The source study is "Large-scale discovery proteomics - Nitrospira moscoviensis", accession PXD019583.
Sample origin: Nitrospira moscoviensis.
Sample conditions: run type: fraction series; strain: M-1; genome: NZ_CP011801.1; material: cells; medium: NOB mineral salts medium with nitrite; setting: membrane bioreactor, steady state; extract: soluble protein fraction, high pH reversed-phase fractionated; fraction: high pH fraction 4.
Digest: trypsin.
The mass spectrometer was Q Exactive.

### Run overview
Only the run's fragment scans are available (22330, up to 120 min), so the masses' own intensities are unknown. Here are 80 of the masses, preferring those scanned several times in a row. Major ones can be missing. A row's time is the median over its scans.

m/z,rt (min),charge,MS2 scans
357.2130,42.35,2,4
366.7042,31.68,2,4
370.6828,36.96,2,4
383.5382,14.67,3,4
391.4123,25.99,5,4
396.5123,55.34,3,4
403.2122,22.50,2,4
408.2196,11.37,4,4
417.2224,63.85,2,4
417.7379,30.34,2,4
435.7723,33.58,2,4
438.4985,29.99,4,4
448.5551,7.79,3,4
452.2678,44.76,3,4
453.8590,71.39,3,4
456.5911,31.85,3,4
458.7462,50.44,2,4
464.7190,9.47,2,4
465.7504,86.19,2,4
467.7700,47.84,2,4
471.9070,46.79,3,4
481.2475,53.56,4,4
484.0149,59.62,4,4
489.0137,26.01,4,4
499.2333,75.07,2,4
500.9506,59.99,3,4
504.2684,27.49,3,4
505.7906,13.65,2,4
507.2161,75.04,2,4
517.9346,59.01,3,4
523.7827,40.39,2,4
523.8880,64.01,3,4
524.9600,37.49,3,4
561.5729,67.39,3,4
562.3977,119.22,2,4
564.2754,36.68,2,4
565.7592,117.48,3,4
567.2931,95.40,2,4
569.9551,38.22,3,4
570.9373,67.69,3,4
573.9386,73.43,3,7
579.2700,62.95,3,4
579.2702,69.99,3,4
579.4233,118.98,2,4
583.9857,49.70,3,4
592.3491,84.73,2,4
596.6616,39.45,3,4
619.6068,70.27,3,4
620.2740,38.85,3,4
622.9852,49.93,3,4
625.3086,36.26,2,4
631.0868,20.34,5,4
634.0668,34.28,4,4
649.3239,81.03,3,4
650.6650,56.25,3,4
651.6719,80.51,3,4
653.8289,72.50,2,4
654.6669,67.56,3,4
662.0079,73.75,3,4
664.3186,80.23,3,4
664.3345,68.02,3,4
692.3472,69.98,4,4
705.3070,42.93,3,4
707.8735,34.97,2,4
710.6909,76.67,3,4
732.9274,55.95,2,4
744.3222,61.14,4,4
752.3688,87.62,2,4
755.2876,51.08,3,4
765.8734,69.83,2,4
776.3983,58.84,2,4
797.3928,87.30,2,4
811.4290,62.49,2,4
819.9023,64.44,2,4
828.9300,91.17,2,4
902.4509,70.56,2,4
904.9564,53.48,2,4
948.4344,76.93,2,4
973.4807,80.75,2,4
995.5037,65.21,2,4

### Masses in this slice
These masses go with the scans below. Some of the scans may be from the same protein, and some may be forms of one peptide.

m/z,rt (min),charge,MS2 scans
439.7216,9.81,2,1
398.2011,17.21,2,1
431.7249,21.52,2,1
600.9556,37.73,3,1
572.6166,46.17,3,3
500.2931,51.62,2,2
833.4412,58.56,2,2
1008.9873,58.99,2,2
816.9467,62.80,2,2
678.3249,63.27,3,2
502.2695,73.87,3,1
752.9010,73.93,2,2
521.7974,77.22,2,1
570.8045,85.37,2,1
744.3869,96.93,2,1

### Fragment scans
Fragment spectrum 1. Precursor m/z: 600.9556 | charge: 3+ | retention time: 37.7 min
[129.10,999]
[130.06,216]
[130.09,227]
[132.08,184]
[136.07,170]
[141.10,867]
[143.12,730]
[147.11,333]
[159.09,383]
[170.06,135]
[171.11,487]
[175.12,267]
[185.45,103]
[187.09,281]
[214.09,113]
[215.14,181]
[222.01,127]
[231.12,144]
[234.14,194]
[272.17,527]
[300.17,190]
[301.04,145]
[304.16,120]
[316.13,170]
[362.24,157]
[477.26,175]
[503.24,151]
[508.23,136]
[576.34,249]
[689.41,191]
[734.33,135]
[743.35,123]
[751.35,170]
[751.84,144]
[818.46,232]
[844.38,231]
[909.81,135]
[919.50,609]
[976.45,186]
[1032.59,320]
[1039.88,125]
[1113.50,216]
What each peak is: 147.11: y1+, 234.14: y2+, 734.33: y6+, 976.45: y8+, 1113.50: y9+, 751.35: y12++, 844.38: y13++, 300.17: b2+, 129.10: y1-H2O+, 130.09: y1-NH3+, 272.17: a2+, 159.09: immonium W
Ranked matches: {"LWEMKHELEENQSK": "99%"}
Source protein: HTH cro/C1-type domain-containing protein (NITMOv2_2949, A0A0K2GER5)
Likely interfering peptide: AVLTELVDSKK/2 at m/z 601.85, with 171.11: b2+, 362.24: y3+, 477.26: y4+, 689.41: y6+, 818.46: y7+, 919.50: y8+, 1032.59: y9+

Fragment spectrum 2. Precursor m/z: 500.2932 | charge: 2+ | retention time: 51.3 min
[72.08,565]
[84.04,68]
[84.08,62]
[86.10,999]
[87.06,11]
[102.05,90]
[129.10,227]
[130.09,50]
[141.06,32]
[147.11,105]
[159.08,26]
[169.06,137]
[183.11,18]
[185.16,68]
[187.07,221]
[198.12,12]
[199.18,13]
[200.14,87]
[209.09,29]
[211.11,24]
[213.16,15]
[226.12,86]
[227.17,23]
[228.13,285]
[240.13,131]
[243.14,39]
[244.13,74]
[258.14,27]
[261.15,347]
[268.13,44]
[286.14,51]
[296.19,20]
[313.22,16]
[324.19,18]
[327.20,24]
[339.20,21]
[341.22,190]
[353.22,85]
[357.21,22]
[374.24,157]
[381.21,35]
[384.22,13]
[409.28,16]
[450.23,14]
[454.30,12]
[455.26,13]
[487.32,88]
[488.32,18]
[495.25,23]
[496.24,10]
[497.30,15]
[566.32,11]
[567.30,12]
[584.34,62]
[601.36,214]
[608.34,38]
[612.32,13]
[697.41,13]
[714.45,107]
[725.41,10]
What each peak is: 147.11: y1+, 261.15: y2+, 374.24: y3+, 487.32: y4+, 601.36: y5+, 714.45: y6+, 187.07: b2+, 286.14: b3+, 129.10: y1-H2O+, 130.09: y1-NH3+, 243.14: y2-H2O+, 244.13: y2-NH3+, 357.21: y3-NH3+, 584.34: y5-NH3+, 169.06: b2-H2O+, 268.13: b3-H2O+, 381.21: b4-H2O+, 495.25: b5-H2O+, 496.24: b5-NH3+, 608.34: b6-H2O+, 102.05: a1+, 159.08: a2+, 258.14: a3+, 185.16: int(VI-CO), 199.18: int(LL-CO), 200.14: int(IN-CO), 213.16: int(VI), 227.17: int(LL), 228.13: int(IN), 327.20: int(VIN), 341.22: int(INL), 384.22: int(GVIN), 72.08: immonium V, 84.04: immonium E-H2O, 84.08: immonium K-NH3, 86.10: immonium L/I, 87.06: immonium N
Ranked matches: {"EGVINLLNK": "99%"}
Source protein: Bacterioferritin (bfrB, A0A0K2G8K8)

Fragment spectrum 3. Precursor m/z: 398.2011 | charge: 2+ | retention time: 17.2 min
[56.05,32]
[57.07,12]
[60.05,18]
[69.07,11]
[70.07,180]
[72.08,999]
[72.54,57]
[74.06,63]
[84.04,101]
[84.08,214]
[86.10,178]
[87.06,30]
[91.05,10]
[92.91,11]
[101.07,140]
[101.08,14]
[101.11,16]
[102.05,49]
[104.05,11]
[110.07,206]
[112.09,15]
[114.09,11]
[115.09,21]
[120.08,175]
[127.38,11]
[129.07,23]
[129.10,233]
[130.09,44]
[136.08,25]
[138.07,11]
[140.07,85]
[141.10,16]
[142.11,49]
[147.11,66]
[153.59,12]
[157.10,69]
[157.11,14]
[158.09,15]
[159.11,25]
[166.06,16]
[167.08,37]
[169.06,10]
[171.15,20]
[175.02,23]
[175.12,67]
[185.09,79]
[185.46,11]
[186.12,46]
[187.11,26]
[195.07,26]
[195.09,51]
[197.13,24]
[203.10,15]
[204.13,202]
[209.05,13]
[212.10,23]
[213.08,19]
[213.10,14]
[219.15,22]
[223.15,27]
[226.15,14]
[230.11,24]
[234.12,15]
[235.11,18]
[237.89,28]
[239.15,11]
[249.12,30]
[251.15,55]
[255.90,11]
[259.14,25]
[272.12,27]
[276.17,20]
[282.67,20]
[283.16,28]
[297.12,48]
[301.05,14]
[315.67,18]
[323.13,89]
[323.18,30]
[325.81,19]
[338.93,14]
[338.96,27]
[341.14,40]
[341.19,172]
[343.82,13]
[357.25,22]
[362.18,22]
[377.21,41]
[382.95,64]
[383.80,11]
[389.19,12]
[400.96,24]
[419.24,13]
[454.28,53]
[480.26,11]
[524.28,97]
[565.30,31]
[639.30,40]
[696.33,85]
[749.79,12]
What each peak is: 175.12: y1+, 276.17: y2+, 377.21: y3+, 524.28: y4+, 639.30: y5+, 696.33: y6+, 157.10: b2+, 272.12: b3+, 157.11: y1-H2O+, 158.09: y1-NH3+, 259.14: y2-NH3+, 129.10: a2+, 389.19: parent-H2O++, 72.08: immonium V, 74.06: immonium T, 112.09: immonium R-NH3, 120.08: immonium F
Ranked matches: {"VGDFTTR": "99%"}
Source protein: Bacterioferritin (bfrB, A0A0K2G8K8)

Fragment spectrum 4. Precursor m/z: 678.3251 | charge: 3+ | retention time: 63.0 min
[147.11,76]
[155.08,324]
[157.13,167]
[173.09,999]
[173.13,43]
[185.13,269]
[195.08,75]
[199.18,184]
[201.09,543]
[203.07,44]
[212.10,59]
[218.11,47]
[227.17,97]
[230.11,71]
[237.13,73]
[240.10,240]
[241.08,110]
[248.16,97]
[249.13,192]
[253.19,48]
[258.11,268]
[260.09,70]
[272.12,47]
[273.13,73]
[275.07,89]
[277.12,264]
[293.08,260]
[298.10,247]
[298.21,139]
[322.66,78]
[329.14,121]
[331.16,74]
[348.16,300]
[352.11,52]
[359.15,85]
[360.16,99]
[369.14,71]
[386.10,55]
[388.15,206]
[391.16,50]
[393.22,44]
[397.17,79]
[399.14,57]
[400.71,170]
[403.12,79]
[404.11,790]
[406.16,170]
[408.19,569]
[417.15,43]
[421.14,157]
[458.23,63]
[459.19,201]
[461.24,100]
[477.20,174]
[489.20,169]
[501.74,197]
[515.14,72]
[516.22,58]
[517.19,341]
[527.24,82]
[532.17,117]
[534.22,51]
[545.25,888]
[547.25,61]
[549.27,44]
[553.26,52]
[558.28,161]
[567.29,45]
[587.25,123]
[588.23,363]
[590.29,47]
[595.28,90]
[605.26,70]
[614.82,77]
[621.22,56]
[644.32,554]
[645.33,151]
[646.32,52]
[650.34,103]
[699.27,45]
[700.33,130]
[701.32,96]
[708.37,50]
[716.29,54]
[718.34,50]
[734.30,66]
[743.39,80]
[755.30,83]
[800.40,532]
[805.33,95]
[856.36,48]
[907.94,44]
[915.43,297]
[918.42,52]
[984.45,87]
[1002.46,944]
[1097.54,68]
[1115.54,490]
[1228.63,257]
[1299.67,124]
What each peak is: 147.11: y1+, 248.16: y2+, 408.19: y3+, 545.25: y4+, 273.13: y4++, 644.32: y5+, 322.66: y5++, 743.39: y6+, 800.40: y7+, 400.71: y7++, 915.43: y8+, 1002.46: y9+, 501.74: y9++, 1115.54: y10+, 558.28: y10++, 1228.63: y11+, 614.82: y11++, 1299.67: y12+, 650.34: y12++, 201.09: b2+, 329.14: b3+, 621.22: b5+, 734.30: b6+, 805.33: b7+, 918.42: b8+, 391.16: y3-NH3+, 527.24: y4-H2O+, 984.45: y9-H2O+, 1097.54: y10-H2O+, 549.27: y10-H2O++, 907.94: y16-H2O++, 716.29: b6-H2O+, 173.09: a2+, 157.13: int(LA-CO), 185.13: int(LA), 199.18: int(LL-CO), 203.07: int(SD), 227.17: int(LL), 230.11: int(EQ-CO), 237.13: int(VH), 240.10: int(EQ-H2O), 249.13: int(M[Dioxidation]L-CO), 258.11: int(EQ), 260.09: int(SDG), 272.12: int(DGV), 275.07: int(EM[Dioxidation]-H2O), 277.12: int(M[Dioxidation]L), 293.08: int(EM[Dioxidation]), 298.10: int(HC[Carbamidomethyl]), 298.21: int(LAL), 348.16: int(M[Dioxidation]LA), 359.15: int(SDGV), 388.15: int(EM[Dioxidation]L-H2O), 393.22: int(GVVH), 399.14: int(HC[Carbamidomethyl]T), 403.12: int(QEM[Dioxidation]-H2O), 406.16: int(EM[Dioxidation]L), 421.14: int(QEM[Dioxidation]), 461.24: int(M[Dioxidation]LAL), 477.20: int(EM[Dioxidation]LA), 534.22: int(QEM[Dioxidation]L)
Ranked matches: {"AEQEM[Dioxidation]LALLSDGVVHC[Carbamidomethyl]TK": "90%"}
Source protein: Bacterioferritin (bfrB, A0A0K2G8K8)

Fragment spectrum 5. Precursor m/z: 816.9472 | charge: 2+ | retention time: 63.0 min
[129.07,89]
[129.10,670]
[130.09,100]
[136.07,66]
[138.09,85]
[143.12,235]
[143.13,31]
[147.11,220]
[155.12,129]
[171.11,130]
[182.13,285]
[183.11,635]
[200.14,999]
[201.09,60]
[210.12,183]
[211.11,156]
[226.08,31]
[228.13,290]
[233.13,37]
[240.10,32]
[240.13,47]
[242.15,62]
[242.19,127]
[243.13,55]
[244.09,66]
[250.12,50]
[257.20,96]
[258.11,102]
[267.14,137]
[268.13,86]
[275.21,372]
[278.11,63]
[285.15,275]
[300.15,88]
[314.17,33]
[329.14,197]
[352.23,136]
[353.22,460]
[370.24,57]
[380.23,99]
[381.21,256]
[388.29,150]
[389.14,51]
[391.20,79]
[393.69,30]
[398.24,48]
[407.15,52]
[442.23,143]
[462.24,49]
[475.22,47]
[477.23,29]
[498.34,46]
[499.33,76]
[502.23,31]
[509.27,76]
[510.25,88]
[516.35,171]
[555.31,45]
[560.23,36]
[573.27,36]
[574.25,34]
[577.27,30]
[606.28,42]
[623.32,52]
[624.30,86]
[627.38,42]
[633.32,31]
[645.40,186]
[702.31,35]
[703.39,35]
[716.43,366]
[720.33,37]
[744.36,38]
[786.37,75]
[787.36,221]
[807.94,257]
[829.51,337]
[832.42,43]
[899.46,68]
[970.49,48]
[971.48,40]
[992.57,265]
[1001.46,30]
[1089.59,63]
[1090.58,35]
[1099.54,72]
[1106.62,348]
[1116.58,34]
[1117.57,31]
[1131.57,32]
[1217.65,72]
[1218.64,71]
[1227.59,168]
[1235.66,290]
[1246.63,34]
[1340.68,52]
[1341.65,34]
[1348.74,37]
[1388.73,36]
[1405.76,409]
What each peak is: 147.11: y1+, 275.21: y2+, 388.29: y3+, 516.35: y4+, 716.43: y6+, 829.51: y7+, 992.57: y8+, 1106.62: y9+, 1235.66: y10+, 1348.74: y11+, 1405.76: y12+, 703.39: y12++, 228.13: b2+, 285.15: b3+, 398.24: b4+, 129.10: y1-H2O+, 130.09: y1-NH3+, 257.20: y2-H2O+, 498.34: y4-H2O+, 499.33: y4-NH3+, 627.38: y5-H2O+, 1089.59: y9-NH3+, 1217.65: y10-H2O+, 1218.64: y10-NH3+, 1388.73: y12-NH3+, 210.12: b2-H2O+, 211.11: b2-NH3+, 267.14: b3-H2O+, 268.13: b3-NH3+, 380.23: b4-H2O+, 381.21: b4-NH3+, 509.27: b5-H2O+, 510.25: b5-NH3+, 623.32: b6-H2O+, 624.30: b6-NH3+, 786.37: b7-H2O+, 787.36: b7-NH3+, 899.46: b8-H2O+, 970.49: b9-H2O+, 971.48: b9-NH3+, 1099.54: b10-H2O+, 1227.59: b11-H2O+, 1340.68: b12-H2O+, 200.14: a2+, 370.24: a4+, 807.94: parent-H2O++, 143.12: int(GL-CO), 171.11: int(GL), 201.09: int(AE), 226.08: int(EN-H2O), 240.10: int(EQ-H2O), 242.15: int(QI), 242.19: int(IK), 243.13: int(LE), 244.09: int(EN), 250.12: int(NY-CO), 258.11: int(EQ), 278.11: int(NY), 300.15: int(GLE), 314.17: int(LAE), 329.14: int(AEQ), 389.14: int(ENY-H2O), 391.20: int(NYL), 407.15: int(ENY), 442.23: int(LAEQ), 462.24: int(NYLA), 477.23: int(YLAE), 136.07: immonium Y
Ranked matches: {"QVGLENYLAEQIKK": "99%"}
Source protein: Bacterioferritin (bfrB, A0A0K2G8K8)

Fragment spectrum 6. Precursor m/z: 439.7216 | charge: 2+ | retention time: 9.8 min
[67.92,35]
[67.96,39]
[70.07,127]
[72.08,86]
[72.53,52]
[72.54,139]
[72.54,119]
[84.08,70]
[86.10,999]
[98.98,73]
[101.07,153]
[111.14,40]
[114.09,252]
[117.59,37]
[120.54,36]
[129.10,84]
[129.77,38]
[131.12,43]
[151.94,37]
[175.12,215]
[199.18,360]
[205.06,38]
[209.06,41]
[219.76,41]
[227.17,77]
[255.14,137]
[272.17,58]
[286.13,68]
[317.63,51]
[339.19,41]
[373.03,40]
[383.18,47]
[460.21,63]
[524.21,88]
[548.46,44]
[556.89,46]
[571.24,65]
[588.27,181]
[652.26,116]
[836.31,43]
What each peak is: 175.12: y1+, 524.21: y4+, 652.26: y5+, 383.18: y6++, 227.17: b2+, 460.21: y4-CH4SO+, 588.27: y5-CH4SO+, 317.63: y5-H2O++, 199.18: a2+, 86.10: immonium L/I, 101.07: immonium Q
Ranked matches: {"LLQSM[Oxidation]DR": "99%"}
Source protein: Uncharacterized protein (NITMOv2_4865, A0A0K2GJV2)

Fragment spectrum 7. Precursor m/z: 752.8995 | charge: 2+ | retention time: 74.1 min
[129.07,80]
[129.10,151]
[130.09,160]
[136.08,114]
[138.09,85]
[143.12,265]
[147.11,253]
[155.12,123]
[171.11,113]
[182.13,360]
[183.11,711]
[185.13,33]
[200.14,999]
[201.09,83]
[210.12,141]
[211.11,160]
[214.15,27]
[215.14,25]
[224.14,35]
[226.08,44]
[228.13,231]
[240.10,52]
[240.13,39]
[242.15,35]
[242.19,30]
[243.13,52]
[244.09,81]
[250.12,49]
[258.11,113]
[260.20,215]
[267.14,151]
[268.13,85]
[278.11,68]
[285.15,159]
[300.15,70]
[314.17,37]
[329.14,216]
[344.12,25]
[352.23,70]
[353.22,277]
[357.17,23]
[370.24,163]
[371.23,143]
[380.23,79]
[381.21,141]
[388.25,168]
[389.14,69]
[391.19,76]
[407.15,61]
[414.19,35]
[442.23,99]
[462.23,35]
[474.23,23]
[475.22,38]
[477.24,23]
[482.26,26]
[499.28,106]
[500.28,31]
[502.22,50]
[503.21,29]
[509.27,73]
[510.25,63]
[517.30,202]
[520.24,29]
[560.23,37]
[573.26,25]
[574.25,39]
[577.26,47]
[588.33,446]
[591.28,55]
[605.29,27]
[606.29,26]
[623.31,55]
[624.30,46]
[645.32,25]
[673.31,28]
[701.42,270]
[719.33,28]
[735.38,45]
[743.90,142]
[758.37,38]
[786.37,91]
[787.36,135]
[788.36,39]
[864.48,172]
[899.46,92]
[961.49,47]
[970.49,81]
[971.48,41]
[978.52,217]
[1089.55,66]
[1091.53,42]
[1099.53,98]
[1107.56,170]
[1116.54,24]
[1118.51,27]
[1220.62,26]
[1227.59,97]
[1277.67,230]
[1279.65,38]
Relative to scan 5, this peptide measures about 128.10 Da lighter. The peaks in common include that scan's b2+, b3+ and y1+. Moved by the same mass: scan 5's y3+ to 260.20 (y2+ here), y4+ to 388.25 (y3+ here), y6+ to 588.33 (y5+ here), y7+ to 701.42 (y6+ here), y8+ to 864.48 (y7+ here).
What each peak is: 147.11: y1+, 260.20: y2+, 388.25: y3+, 517.30: y4+, 588.33: y5+, 701.42: y6+, 864.48: y7+, 978.52: y8+, 1107.56: y9+, 1277.67: y11+, 228.13: b2+, 285.15: b3+, 129.10: y1-H2O+, 130.09: y1-NH3+, 242.19: y2-H2O+, 370.24: y3-H2O+, 371.23: y3-NH3+, 499.28: y4-H2O+, 961.49: y8-NH3+, 1089.55: y9-H2O+, 210.12: b2-H2O+, 211.11: b2-NH3+, 267.14: b3-H2O+, 268.13: b3-NH3+, 380.23: b4-H2O+, 381.21: b4-NH3+, 509.27: b5-H2O+, 510.25: b5-NH3+, 623.31: b6-H2O+, 624.30: b6-NH3+, 786.37: b7-H2O+, 787.36: b7-NH3+, 899.46: b8-H2O+, 970.49: b9-H2O+, 971.48: b9-NH3+, 1099.53: b10-H2O+, 1227.59: b11-H2O+, 200.14: a2+, 743.90: parent-H2O++, 143.12: int(GL-CO), 171.11: int(GL), 185.13: int(LA), 201.09: int(AE), 214.15: int(QI-CO), 215.14: int(LE-CO), 226.08: int(EN-H2O), 240.10: int(EQ-H2O), 242.15: int(QI), 243.13: int(LE), 244.09: int(EN), 250.12: int(NY-CO), 258.11: int(EQ), 278.11: int(NY), 300.15: int(GLE), 314.17: int(LAE), 329.14: int(AEQ), 357.17: int(LEN), 389.14: int(ENY-H2O), 391.19: int(NYL), 407.15: int(ENY), 414.19: int(GLEN), 442.23: int(LAEQ), 462.23: int(NYLA), 520.24: int(LENY), 136.08: immonium Y
Ranked matches: {"QVGLENYLAEQIK": "99%"}
Source protein: Bacterioferritin (bfrB, A0A0K2G8K8)

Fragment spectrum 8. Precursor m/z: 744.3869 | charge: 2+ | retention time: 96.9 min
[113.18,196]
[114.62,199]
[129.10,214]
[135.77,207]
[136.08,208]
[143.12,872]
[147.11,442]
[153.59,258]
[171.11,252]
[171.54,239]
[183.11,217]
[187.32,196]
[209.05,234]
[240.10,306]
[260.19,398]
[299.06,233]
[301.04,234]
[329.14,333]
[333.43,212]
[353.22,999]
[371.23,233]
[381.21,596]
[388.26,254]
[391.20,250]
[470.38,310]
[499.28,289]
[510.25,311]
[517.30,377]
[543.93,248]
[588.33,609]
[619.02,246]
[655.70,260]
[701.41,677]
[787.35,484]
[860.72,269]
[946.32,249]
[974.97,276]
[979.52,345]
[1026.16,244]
Relative to scan 7, the neutral mass is about 17.03 Da lighter. The peaks in common include that scan's y1+, y2+, y3+, y4+, y5+ and y6+.
What each peak is: 147.11: y1+, 260.19: y2+, 388.26: y3+, 517.30: y4+, 588.33: y5+, 701.41: y6+, 381.21: b4+, 510.25: b5+, 787.35: b7+, 129.10: y1-H2O+, 371.23: y3-NH3+, 499.28: y4-H2O+, 183.11: a2+, 353.22: a4+, 329.14: int(AEQ), 391.20: int(NYL), 136.08: immonium Y
Ranked matches: {"[Gln->pyro-Glu]-QVGLENYLAEQIK": "99%"}
Source protein: Bacterioferritin (bfrB, A0A0K2G8K8)

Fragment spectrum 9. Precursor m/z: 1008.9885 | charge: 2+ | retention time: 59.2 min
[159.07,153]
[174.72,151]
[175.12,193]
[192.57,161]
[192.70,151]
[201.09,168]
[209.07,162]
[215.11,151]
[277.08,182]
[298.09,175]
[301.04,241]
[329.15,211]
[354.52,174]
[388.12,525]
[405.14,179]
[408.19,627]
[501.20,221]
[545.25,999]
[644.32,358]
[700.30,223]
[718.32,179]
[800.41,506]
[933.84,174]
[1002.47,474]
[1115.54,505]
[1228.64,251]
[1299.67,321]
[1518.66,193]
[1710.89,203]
Relative to scan 4, this peptide measures about 15.99 Da lighter. Shared peaks include scan 4's y3+, y4+, y5+, y7+, y9+, y10+, y11+ and y12+.
What each peak is: 408.19: y3+, 545.25: y4+, 644.32: y5+, 800.41: y7+, 1002.47: y9+, 1115.54: y10+, 1228.64: y11+, 1299.67: y12+, 201.09: b2+, 329.15: b3+, 700.30: b6-H2O+, 277.08: int(EM[Oxidation]), 405.14: int(QEM[Oxidation])
Ranked matches: {"AEQEM[Oxidation]LALLSDGVVHC[Carbamidomethyl]TK": "99%"}
Source protein: Bacterioferritin (bfrB, A0A0K2G8K8)

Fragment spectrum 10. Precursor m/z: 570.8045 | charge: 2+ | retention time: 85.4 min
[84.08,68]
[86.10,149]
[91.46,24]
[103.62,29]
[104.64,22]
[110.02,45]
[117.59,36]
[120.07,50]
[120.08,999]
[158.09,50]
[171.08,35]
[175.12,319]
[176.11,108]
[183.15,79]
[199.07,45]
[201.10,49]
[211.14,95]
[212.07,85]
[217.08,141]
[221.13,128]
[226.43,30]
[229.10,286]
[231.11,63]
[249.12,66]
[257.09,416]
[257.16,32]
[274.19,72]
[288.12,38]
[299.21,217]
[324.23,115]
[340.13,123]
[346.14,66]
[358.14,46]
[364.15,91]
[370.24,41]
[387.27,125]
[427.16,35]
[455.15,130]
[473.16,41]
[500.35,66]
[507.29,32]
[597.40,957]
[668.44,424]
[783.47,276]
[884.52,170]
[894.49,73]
What each peak is: 175.12: y1+, 274.19: y2+, 387.27: y3+, 668.44: y6+, 783.47: y7+, 358.14: b3+, 473.16: b4+, 158.09: y1-NH3+, 257.16: y2-NH3+, 370.24: y3-NH3+, 340.13: b3-H2O+, 455.15: b4-H2O+, 86.10: immonium L/I
Ranked matches: {"NNEDIPALVR": "99%"}
Source protein: HTH cro/C1-type domain-containing protein (NITMOv2_2949, A0A0K2GER5)

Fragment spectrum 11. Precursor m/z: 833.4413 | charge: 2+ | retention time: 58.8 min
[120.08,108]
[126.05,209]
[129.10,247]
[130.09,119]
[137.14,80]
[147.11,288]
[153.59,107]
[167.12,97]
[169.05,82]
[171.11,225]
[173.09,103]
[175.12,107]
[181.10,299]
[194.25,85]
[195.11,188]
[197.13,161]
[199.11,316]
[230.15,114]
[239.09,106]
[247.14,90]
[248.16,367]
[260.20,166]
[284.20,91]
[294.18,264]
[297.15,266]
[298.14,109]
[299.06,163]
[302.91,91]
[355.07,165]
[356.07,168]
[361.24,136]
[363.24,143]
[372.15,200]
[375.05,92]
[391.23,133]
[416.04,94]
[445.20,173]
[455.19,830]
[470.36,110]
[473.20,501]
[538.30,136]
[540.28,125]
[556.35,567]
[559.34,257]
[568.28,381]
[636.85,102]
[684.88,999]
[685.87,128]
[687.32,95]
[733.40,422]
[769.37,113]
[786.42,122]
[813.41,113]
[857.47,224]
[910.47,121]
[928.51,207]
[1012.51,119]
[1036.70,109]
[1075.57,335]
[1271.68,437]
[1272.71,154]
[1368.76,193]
What each peak is: 147.11: y1+, 260.20: y2+, 556.35: y5+, 857.47: y8+, 928.51: y9+, 1075.57: y10+, 538.30: y10++, 1271.68: y12+, 1368.76: y13+, 684.88: y13++, 733.40: y14++, 298.14: b3+, 129.10: y1-H2O+, 130.09: y1-NH3+, 173.09: a2+, 294.18: int(PPV), 297.15: int(PAQ), 391.23: int(PPPV), 120.08: immonium F
Ranked matches: {"EAPPPVFAATEPAQIK": "99%"}
Source protein: Haloacid dehalogenase, subfamily IA (NITMOv2_2468, A0A0K2GD49)

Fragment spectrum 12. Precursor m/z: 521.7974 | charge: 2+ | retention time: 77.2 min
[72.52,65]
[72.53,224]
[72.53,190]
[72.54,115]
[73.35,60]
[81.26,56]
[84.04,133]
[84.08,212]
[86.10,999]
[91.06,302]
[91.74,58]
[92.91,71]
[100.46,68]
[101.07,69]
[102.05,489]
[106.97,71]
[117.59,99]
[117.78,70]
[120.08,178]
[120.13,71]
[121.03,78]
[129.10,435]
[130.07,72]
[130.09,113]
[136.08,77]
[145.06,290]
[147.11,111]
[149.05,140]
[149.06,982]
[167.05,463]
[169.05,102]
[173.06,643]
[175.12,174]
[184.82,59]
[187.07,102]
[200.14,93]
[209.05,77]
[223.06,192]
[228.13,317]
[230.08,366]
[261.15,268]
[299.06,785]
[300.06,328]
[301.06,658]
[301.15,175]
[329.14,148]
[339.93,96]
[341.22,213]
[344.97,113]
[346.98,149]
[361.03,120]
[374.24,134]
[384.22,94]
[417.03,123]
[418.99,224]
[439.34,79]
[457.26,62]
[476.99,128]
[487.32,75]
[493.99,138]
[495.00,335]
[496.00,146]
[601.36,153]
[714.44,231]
Against scan 2, this peptide measures about 43.01 Da heavier. The peaks in common include that scan's y1+, y2+, y3+, y4+, y5+ and y6+. Moved by the same mass: that scan's b2+ to 230.08, b3+ to 329.14.
What each peak is: 147.11: y1+, 261.15: y2+, 374.24: y3+, 487.32: y4+, 601.36: y5+, 714.44: y6+, 173.06: b1+, 230.08: b2+, 329.14: b3+, 129.10: y1-H2O+, 130.09: y1-NH3+, 145.06: a1+, 301.15: a3+, 341.22: int(INL), 384.22: int(GVIN), 84.04: immonium E-H2O, 84.08: immonium K-NH3, 86.10: immonium L/I, 102.05: immonium E
Ranked matches: {"[Carbamyl]-EGVINLLNK": "90%"}
Source protein: Bacterioferritin (bfrB, A0A0K2G8K8)

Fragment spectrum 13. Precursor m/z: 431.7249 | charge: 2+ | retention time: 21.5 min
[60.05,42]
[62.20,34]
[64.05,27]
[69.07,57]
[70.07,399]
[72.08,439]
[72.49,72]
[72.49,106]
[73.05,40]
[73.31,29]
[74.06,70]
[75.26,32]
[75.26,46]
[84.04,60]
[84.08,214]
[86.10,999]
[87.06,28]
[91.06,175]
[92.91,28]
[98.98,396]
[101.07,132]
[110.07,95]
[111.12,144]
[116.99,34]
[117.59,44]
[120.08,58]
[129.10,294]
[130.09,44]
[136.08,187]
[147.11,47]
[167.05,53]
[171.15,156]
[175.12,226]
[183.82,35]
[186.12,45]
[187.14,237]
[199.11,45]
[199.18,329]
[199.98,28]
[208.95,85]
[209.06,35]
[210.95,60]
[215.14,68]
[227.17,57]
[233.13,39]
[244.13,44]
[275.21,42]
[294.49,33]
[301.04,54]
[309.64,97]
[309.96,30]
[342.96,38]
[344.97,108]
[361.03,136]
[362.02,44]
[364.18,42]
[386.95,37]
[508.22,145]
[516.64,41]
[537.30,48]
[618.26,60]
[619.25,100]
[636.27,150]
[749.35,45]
Against scan 6, the neutral mass is about 15.99 Da lighter. Shared peaks include scan 6's b2+ and y1+. Moved by the same mass: that scan's y4+ to 508.22, y5+ to 636.27.
What each peak is: 175.12: y1+, 508.22: y4+, 636.27: y5+, 749.35: y6+, 227.17: b2+, 618.26: y5-H2O+, 619.25: y5-NH3+, 309.64: y5-H2O++, 199.18: a2+, 60.05: immonium S, 84.04: immonium Q-NH3, 86.10: immonium L/I, 101.07: immonium Q
Ranked matches: {"LLQSMDR": "98%"}
Source protein: Uncharacterized protein (NITMOv2_4865, A0A0K2GJV2)

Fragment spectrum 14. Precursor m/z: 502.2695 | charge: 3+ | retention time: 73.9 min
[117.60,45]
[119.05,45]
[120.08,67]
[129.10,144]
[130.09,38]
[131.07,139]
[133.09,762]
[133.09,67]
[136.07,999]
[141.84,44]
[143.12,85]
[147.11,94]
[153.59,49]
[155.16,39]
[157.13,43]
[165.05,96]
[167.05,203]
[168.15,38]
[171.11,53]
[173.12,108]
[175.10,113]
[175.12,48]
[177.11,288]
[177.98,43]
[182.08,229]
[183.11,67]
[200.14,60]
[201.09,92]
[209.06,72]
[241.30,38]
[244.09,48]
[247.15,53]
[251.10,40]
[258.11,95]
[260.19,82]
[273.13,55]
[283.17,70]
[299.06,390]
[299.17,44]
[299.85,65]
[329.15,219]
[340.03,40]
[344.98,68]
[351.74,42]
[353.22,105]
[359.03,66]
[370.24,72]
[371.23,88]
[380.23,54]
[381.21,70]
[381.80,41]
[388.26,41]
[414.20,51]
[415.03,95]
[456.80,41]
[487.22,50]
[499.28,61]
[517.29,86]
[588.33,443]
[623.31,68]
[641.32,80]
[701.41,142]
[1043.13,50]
Same neutral mass as scan 7, at another charge and at about the same time. The peaks in common include scan 7's y1+, y2+, y3+, y4+, y5+ and y6+.
What each peak is: 147.11: y1+, 260.19: y2+, 388.26: y3+, 517.29: y4+, 588.33: y5+, 701.41: y6+, 641.32: b6+, 129.10: y1-H2O+, 130.09: y1-NH3+, 370.24: y3-H2O+, 371.23: y3-NH3+, 499.28: y4-H2O+, 380.23: b4-H2O+, 381.21: b4-NH3+, 623.31: b6-H2O+, 200.14: a2+, 329.15: int(AEQ), 414.20: int(GLEN), 136.07: immonium Y
Ranked matches: {"QVGLENYLAEQIK": "99%"}
Source protein: Bacterioferritin (bfrB, A0A0K2G8K8)

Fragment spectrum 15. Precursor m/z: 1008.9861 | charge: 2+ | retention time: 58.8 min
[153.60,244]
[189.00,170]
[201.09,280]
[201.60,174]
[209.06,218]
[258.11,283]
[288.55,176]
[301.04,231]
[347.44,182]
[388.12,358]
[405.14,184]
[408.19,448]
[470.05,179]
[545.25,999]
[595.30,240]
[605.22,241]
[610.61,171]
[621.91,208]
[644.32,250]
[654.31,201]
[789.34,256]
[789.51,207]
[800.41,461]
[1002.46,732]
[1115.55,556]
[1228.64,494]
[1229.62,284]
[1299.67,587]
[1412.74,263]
The same precursor as scan 9 and at about the same time. The peaks in common include that scan's y3+, y4+, y5+, y7+, y9+, y10+, y11+ and y12+.
What each peak is: 408.19: y3+, 545.25: y4+, 644.32: y5+, 800.41: y7+, 1002.46: y9+, 1115.55: y10+, 1228.64: y11+, 1299.67: y12+, 1412.74: y13+, 201.09: b2+, 605.22: b5+, 789.34: b7+, 654.31: b6-CH4SO+, 258.11: int(EQ), 405.14: int(QEM[Oxidation])
Ranked matches: {"AEQEM[Oxidation]LALLSDGVVHC[Carbamidomethyl]TK": "99%"}
Source protein: Bacterioferritin (bfrB, A0A0K2G8K8)

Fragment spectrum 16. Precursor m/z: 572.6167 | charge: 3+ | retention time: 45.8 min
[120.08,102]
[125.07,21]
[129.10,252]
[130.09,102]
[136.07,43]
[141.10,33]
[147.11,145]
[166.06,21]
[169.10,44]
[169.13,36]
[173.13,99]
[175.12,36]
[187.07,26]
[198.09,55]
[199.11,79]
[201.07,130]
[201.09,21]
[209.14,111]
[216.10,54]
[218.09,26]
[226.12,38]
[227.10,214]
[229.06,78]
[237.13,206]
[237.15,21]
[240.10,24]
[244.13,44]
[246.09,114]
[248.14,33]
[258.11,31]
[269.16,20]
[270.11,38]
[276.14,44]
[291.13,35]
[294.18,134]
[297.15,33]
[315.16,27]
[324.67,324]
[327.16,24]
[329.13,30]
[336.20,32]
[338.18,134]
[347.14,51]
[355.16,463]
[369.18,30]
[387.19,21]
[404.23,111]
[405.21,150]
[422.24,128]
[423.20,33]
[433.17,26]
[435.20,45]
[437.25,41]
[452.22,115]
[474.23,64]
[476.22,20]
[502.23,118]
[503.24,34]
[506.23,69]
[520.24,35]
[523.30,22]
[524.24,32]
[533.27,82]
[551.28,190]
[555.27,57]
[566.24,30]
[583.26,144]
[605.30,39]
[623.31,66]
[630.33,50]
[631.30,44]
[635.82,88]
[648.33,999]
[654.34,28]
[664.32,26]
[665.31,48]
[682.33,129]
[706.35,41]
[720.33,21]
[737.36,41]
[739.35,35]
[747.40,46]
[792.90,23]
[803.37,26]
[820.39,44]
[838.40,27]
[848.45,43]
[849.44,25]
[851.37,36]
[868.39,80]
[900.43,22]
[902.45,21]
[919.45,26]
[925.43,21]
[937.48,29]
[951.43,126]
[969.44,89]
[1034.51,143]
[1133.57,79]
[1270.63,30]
What each peak is: 147.11: y1+, 294.18: y2+, 422.24: y3+, 551.28: y4+, 648.33: y5+, 324.67: y5++, 747.40: y6+, 848.45: y7+, 1034.51: y9+, 1133.57: y10+, 1270.63: y11+, 635.82: y11++, 792.90: y14++, 246.09: b2+, 347.14: b3+, 583.26: b5+, 682.33: b6+, 739.35: b7+, 868.39: b8+, 969.44: b9+, 129.10: y1-H2O+, 130.09: y1-NH3+, 404.23: y3-H2O+, 405.21: y3-NH3+, 533.27: y4-H2O+, 630.33: y5-H2O+, 631.30: y5-NH3+, 229.06: b2-NH3+, 329.13: b3-H2O+, 566.24: b5-NH3+, 664.32: b6-H2O+, 665.31: b6-NH3+, 851.37: b8-NH3+, 951.43: b9-H2O+, 476.22: b9-H2O++, 218.09: a2+, 555.27: a5+, 654.34: a6+, 187.07: int(GE), 198.09: int(NT-H2O), 199.11: int(PE-CO), 209.14: int(VH-CO), 216.10: int(NT), 227.10: int(PE), 237.13: int(VH), 240.10: int(EQ-H2O), 258.11: int(EQ), 297.15: int(NTV-H2O), 315.16: int(NTV), 336.20: int(VHV), 338.18: int(TVH), 355.16: int(PEQ), 387.19: int(VGET), 423.20: int(HVGE), 437.25: int(TVHV), 452.22: int(NTVH), 502.23: int(PEQF), 120.08: immonium F
Ranked matches: {"MNTVHVGETVPEQFK": "99%"}
Source protein: Bacterioferritin (bfrB, A0A0K2G8K8)

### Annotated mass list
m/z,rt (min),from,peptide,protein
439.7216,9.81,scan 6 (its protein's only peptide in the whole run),LLQSM[Oxidation]DR,Uncharacterized protein (A0A0K2GJV2) (rests on one peptide)
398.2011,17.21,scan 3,VGDFTTR,bfrB
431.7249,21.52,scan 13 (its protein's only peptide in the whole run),LLQSMDR,Uncharacterized protein (A0A0K2GJV2) (rests on one peptide)
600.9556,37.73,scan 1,LWEMKHELEENQSK,HTH cro/C1-type domain-containing protein (A0A0K2GER5)
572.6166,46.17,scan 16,MNTVHVGETVPEQFK,bfrB
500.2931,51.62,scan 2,EGVINLLNK,bfrB
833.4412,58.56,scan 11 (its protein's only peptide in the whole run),EAPPPVFAATEPAQIK,"Haloacid dehalogenase, subfamily IA (A0A0K2GD49) (rests on one peptide)"
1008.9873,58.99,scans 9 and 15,AEQEM[Oxidation]LALLSDGVVHC[Carbamidomethyl]TK,bfrB
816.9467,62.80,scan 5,QVGLENYLAEQIKK,bfrB
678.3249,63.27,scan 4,AEQEM[Dioxidation]LALLSDGVVHC[Carbamidomethyl]TK,bfrB
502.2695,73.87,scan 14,QVGLENYLAEQIK,bfrB
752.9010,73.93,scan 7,QVGLENYLAEQIK,bfrB
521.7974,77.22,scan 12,[Carbamyl]-EGVINLLNK,bfrB
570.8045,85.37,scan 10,NNEDIPALVR,HTH cro/C1-type domain-containing protein (A0A0K2GER5)
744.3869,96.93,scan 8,[Gln->pyro-Glu]-QVGLENYLAEQIK,bfrB

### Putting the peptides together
- Scans 1 and 10: 2 peptides of HTH cro/C1-type domain-containing protein (NITMOv2_2949, A0A0K2GER5). These scans cover residues 3-12 and 54-67 of its 75 residues.
- Scans 2, 3, 4, 5, 7, 8, 9, 12, 14, 15 and 16: 6 peptides of Bacterioferritin (bfrB, A0A0K2G8K8). These scans cover residues 5-13, 74-88, 93-117 and 143-156 of its 158 residues.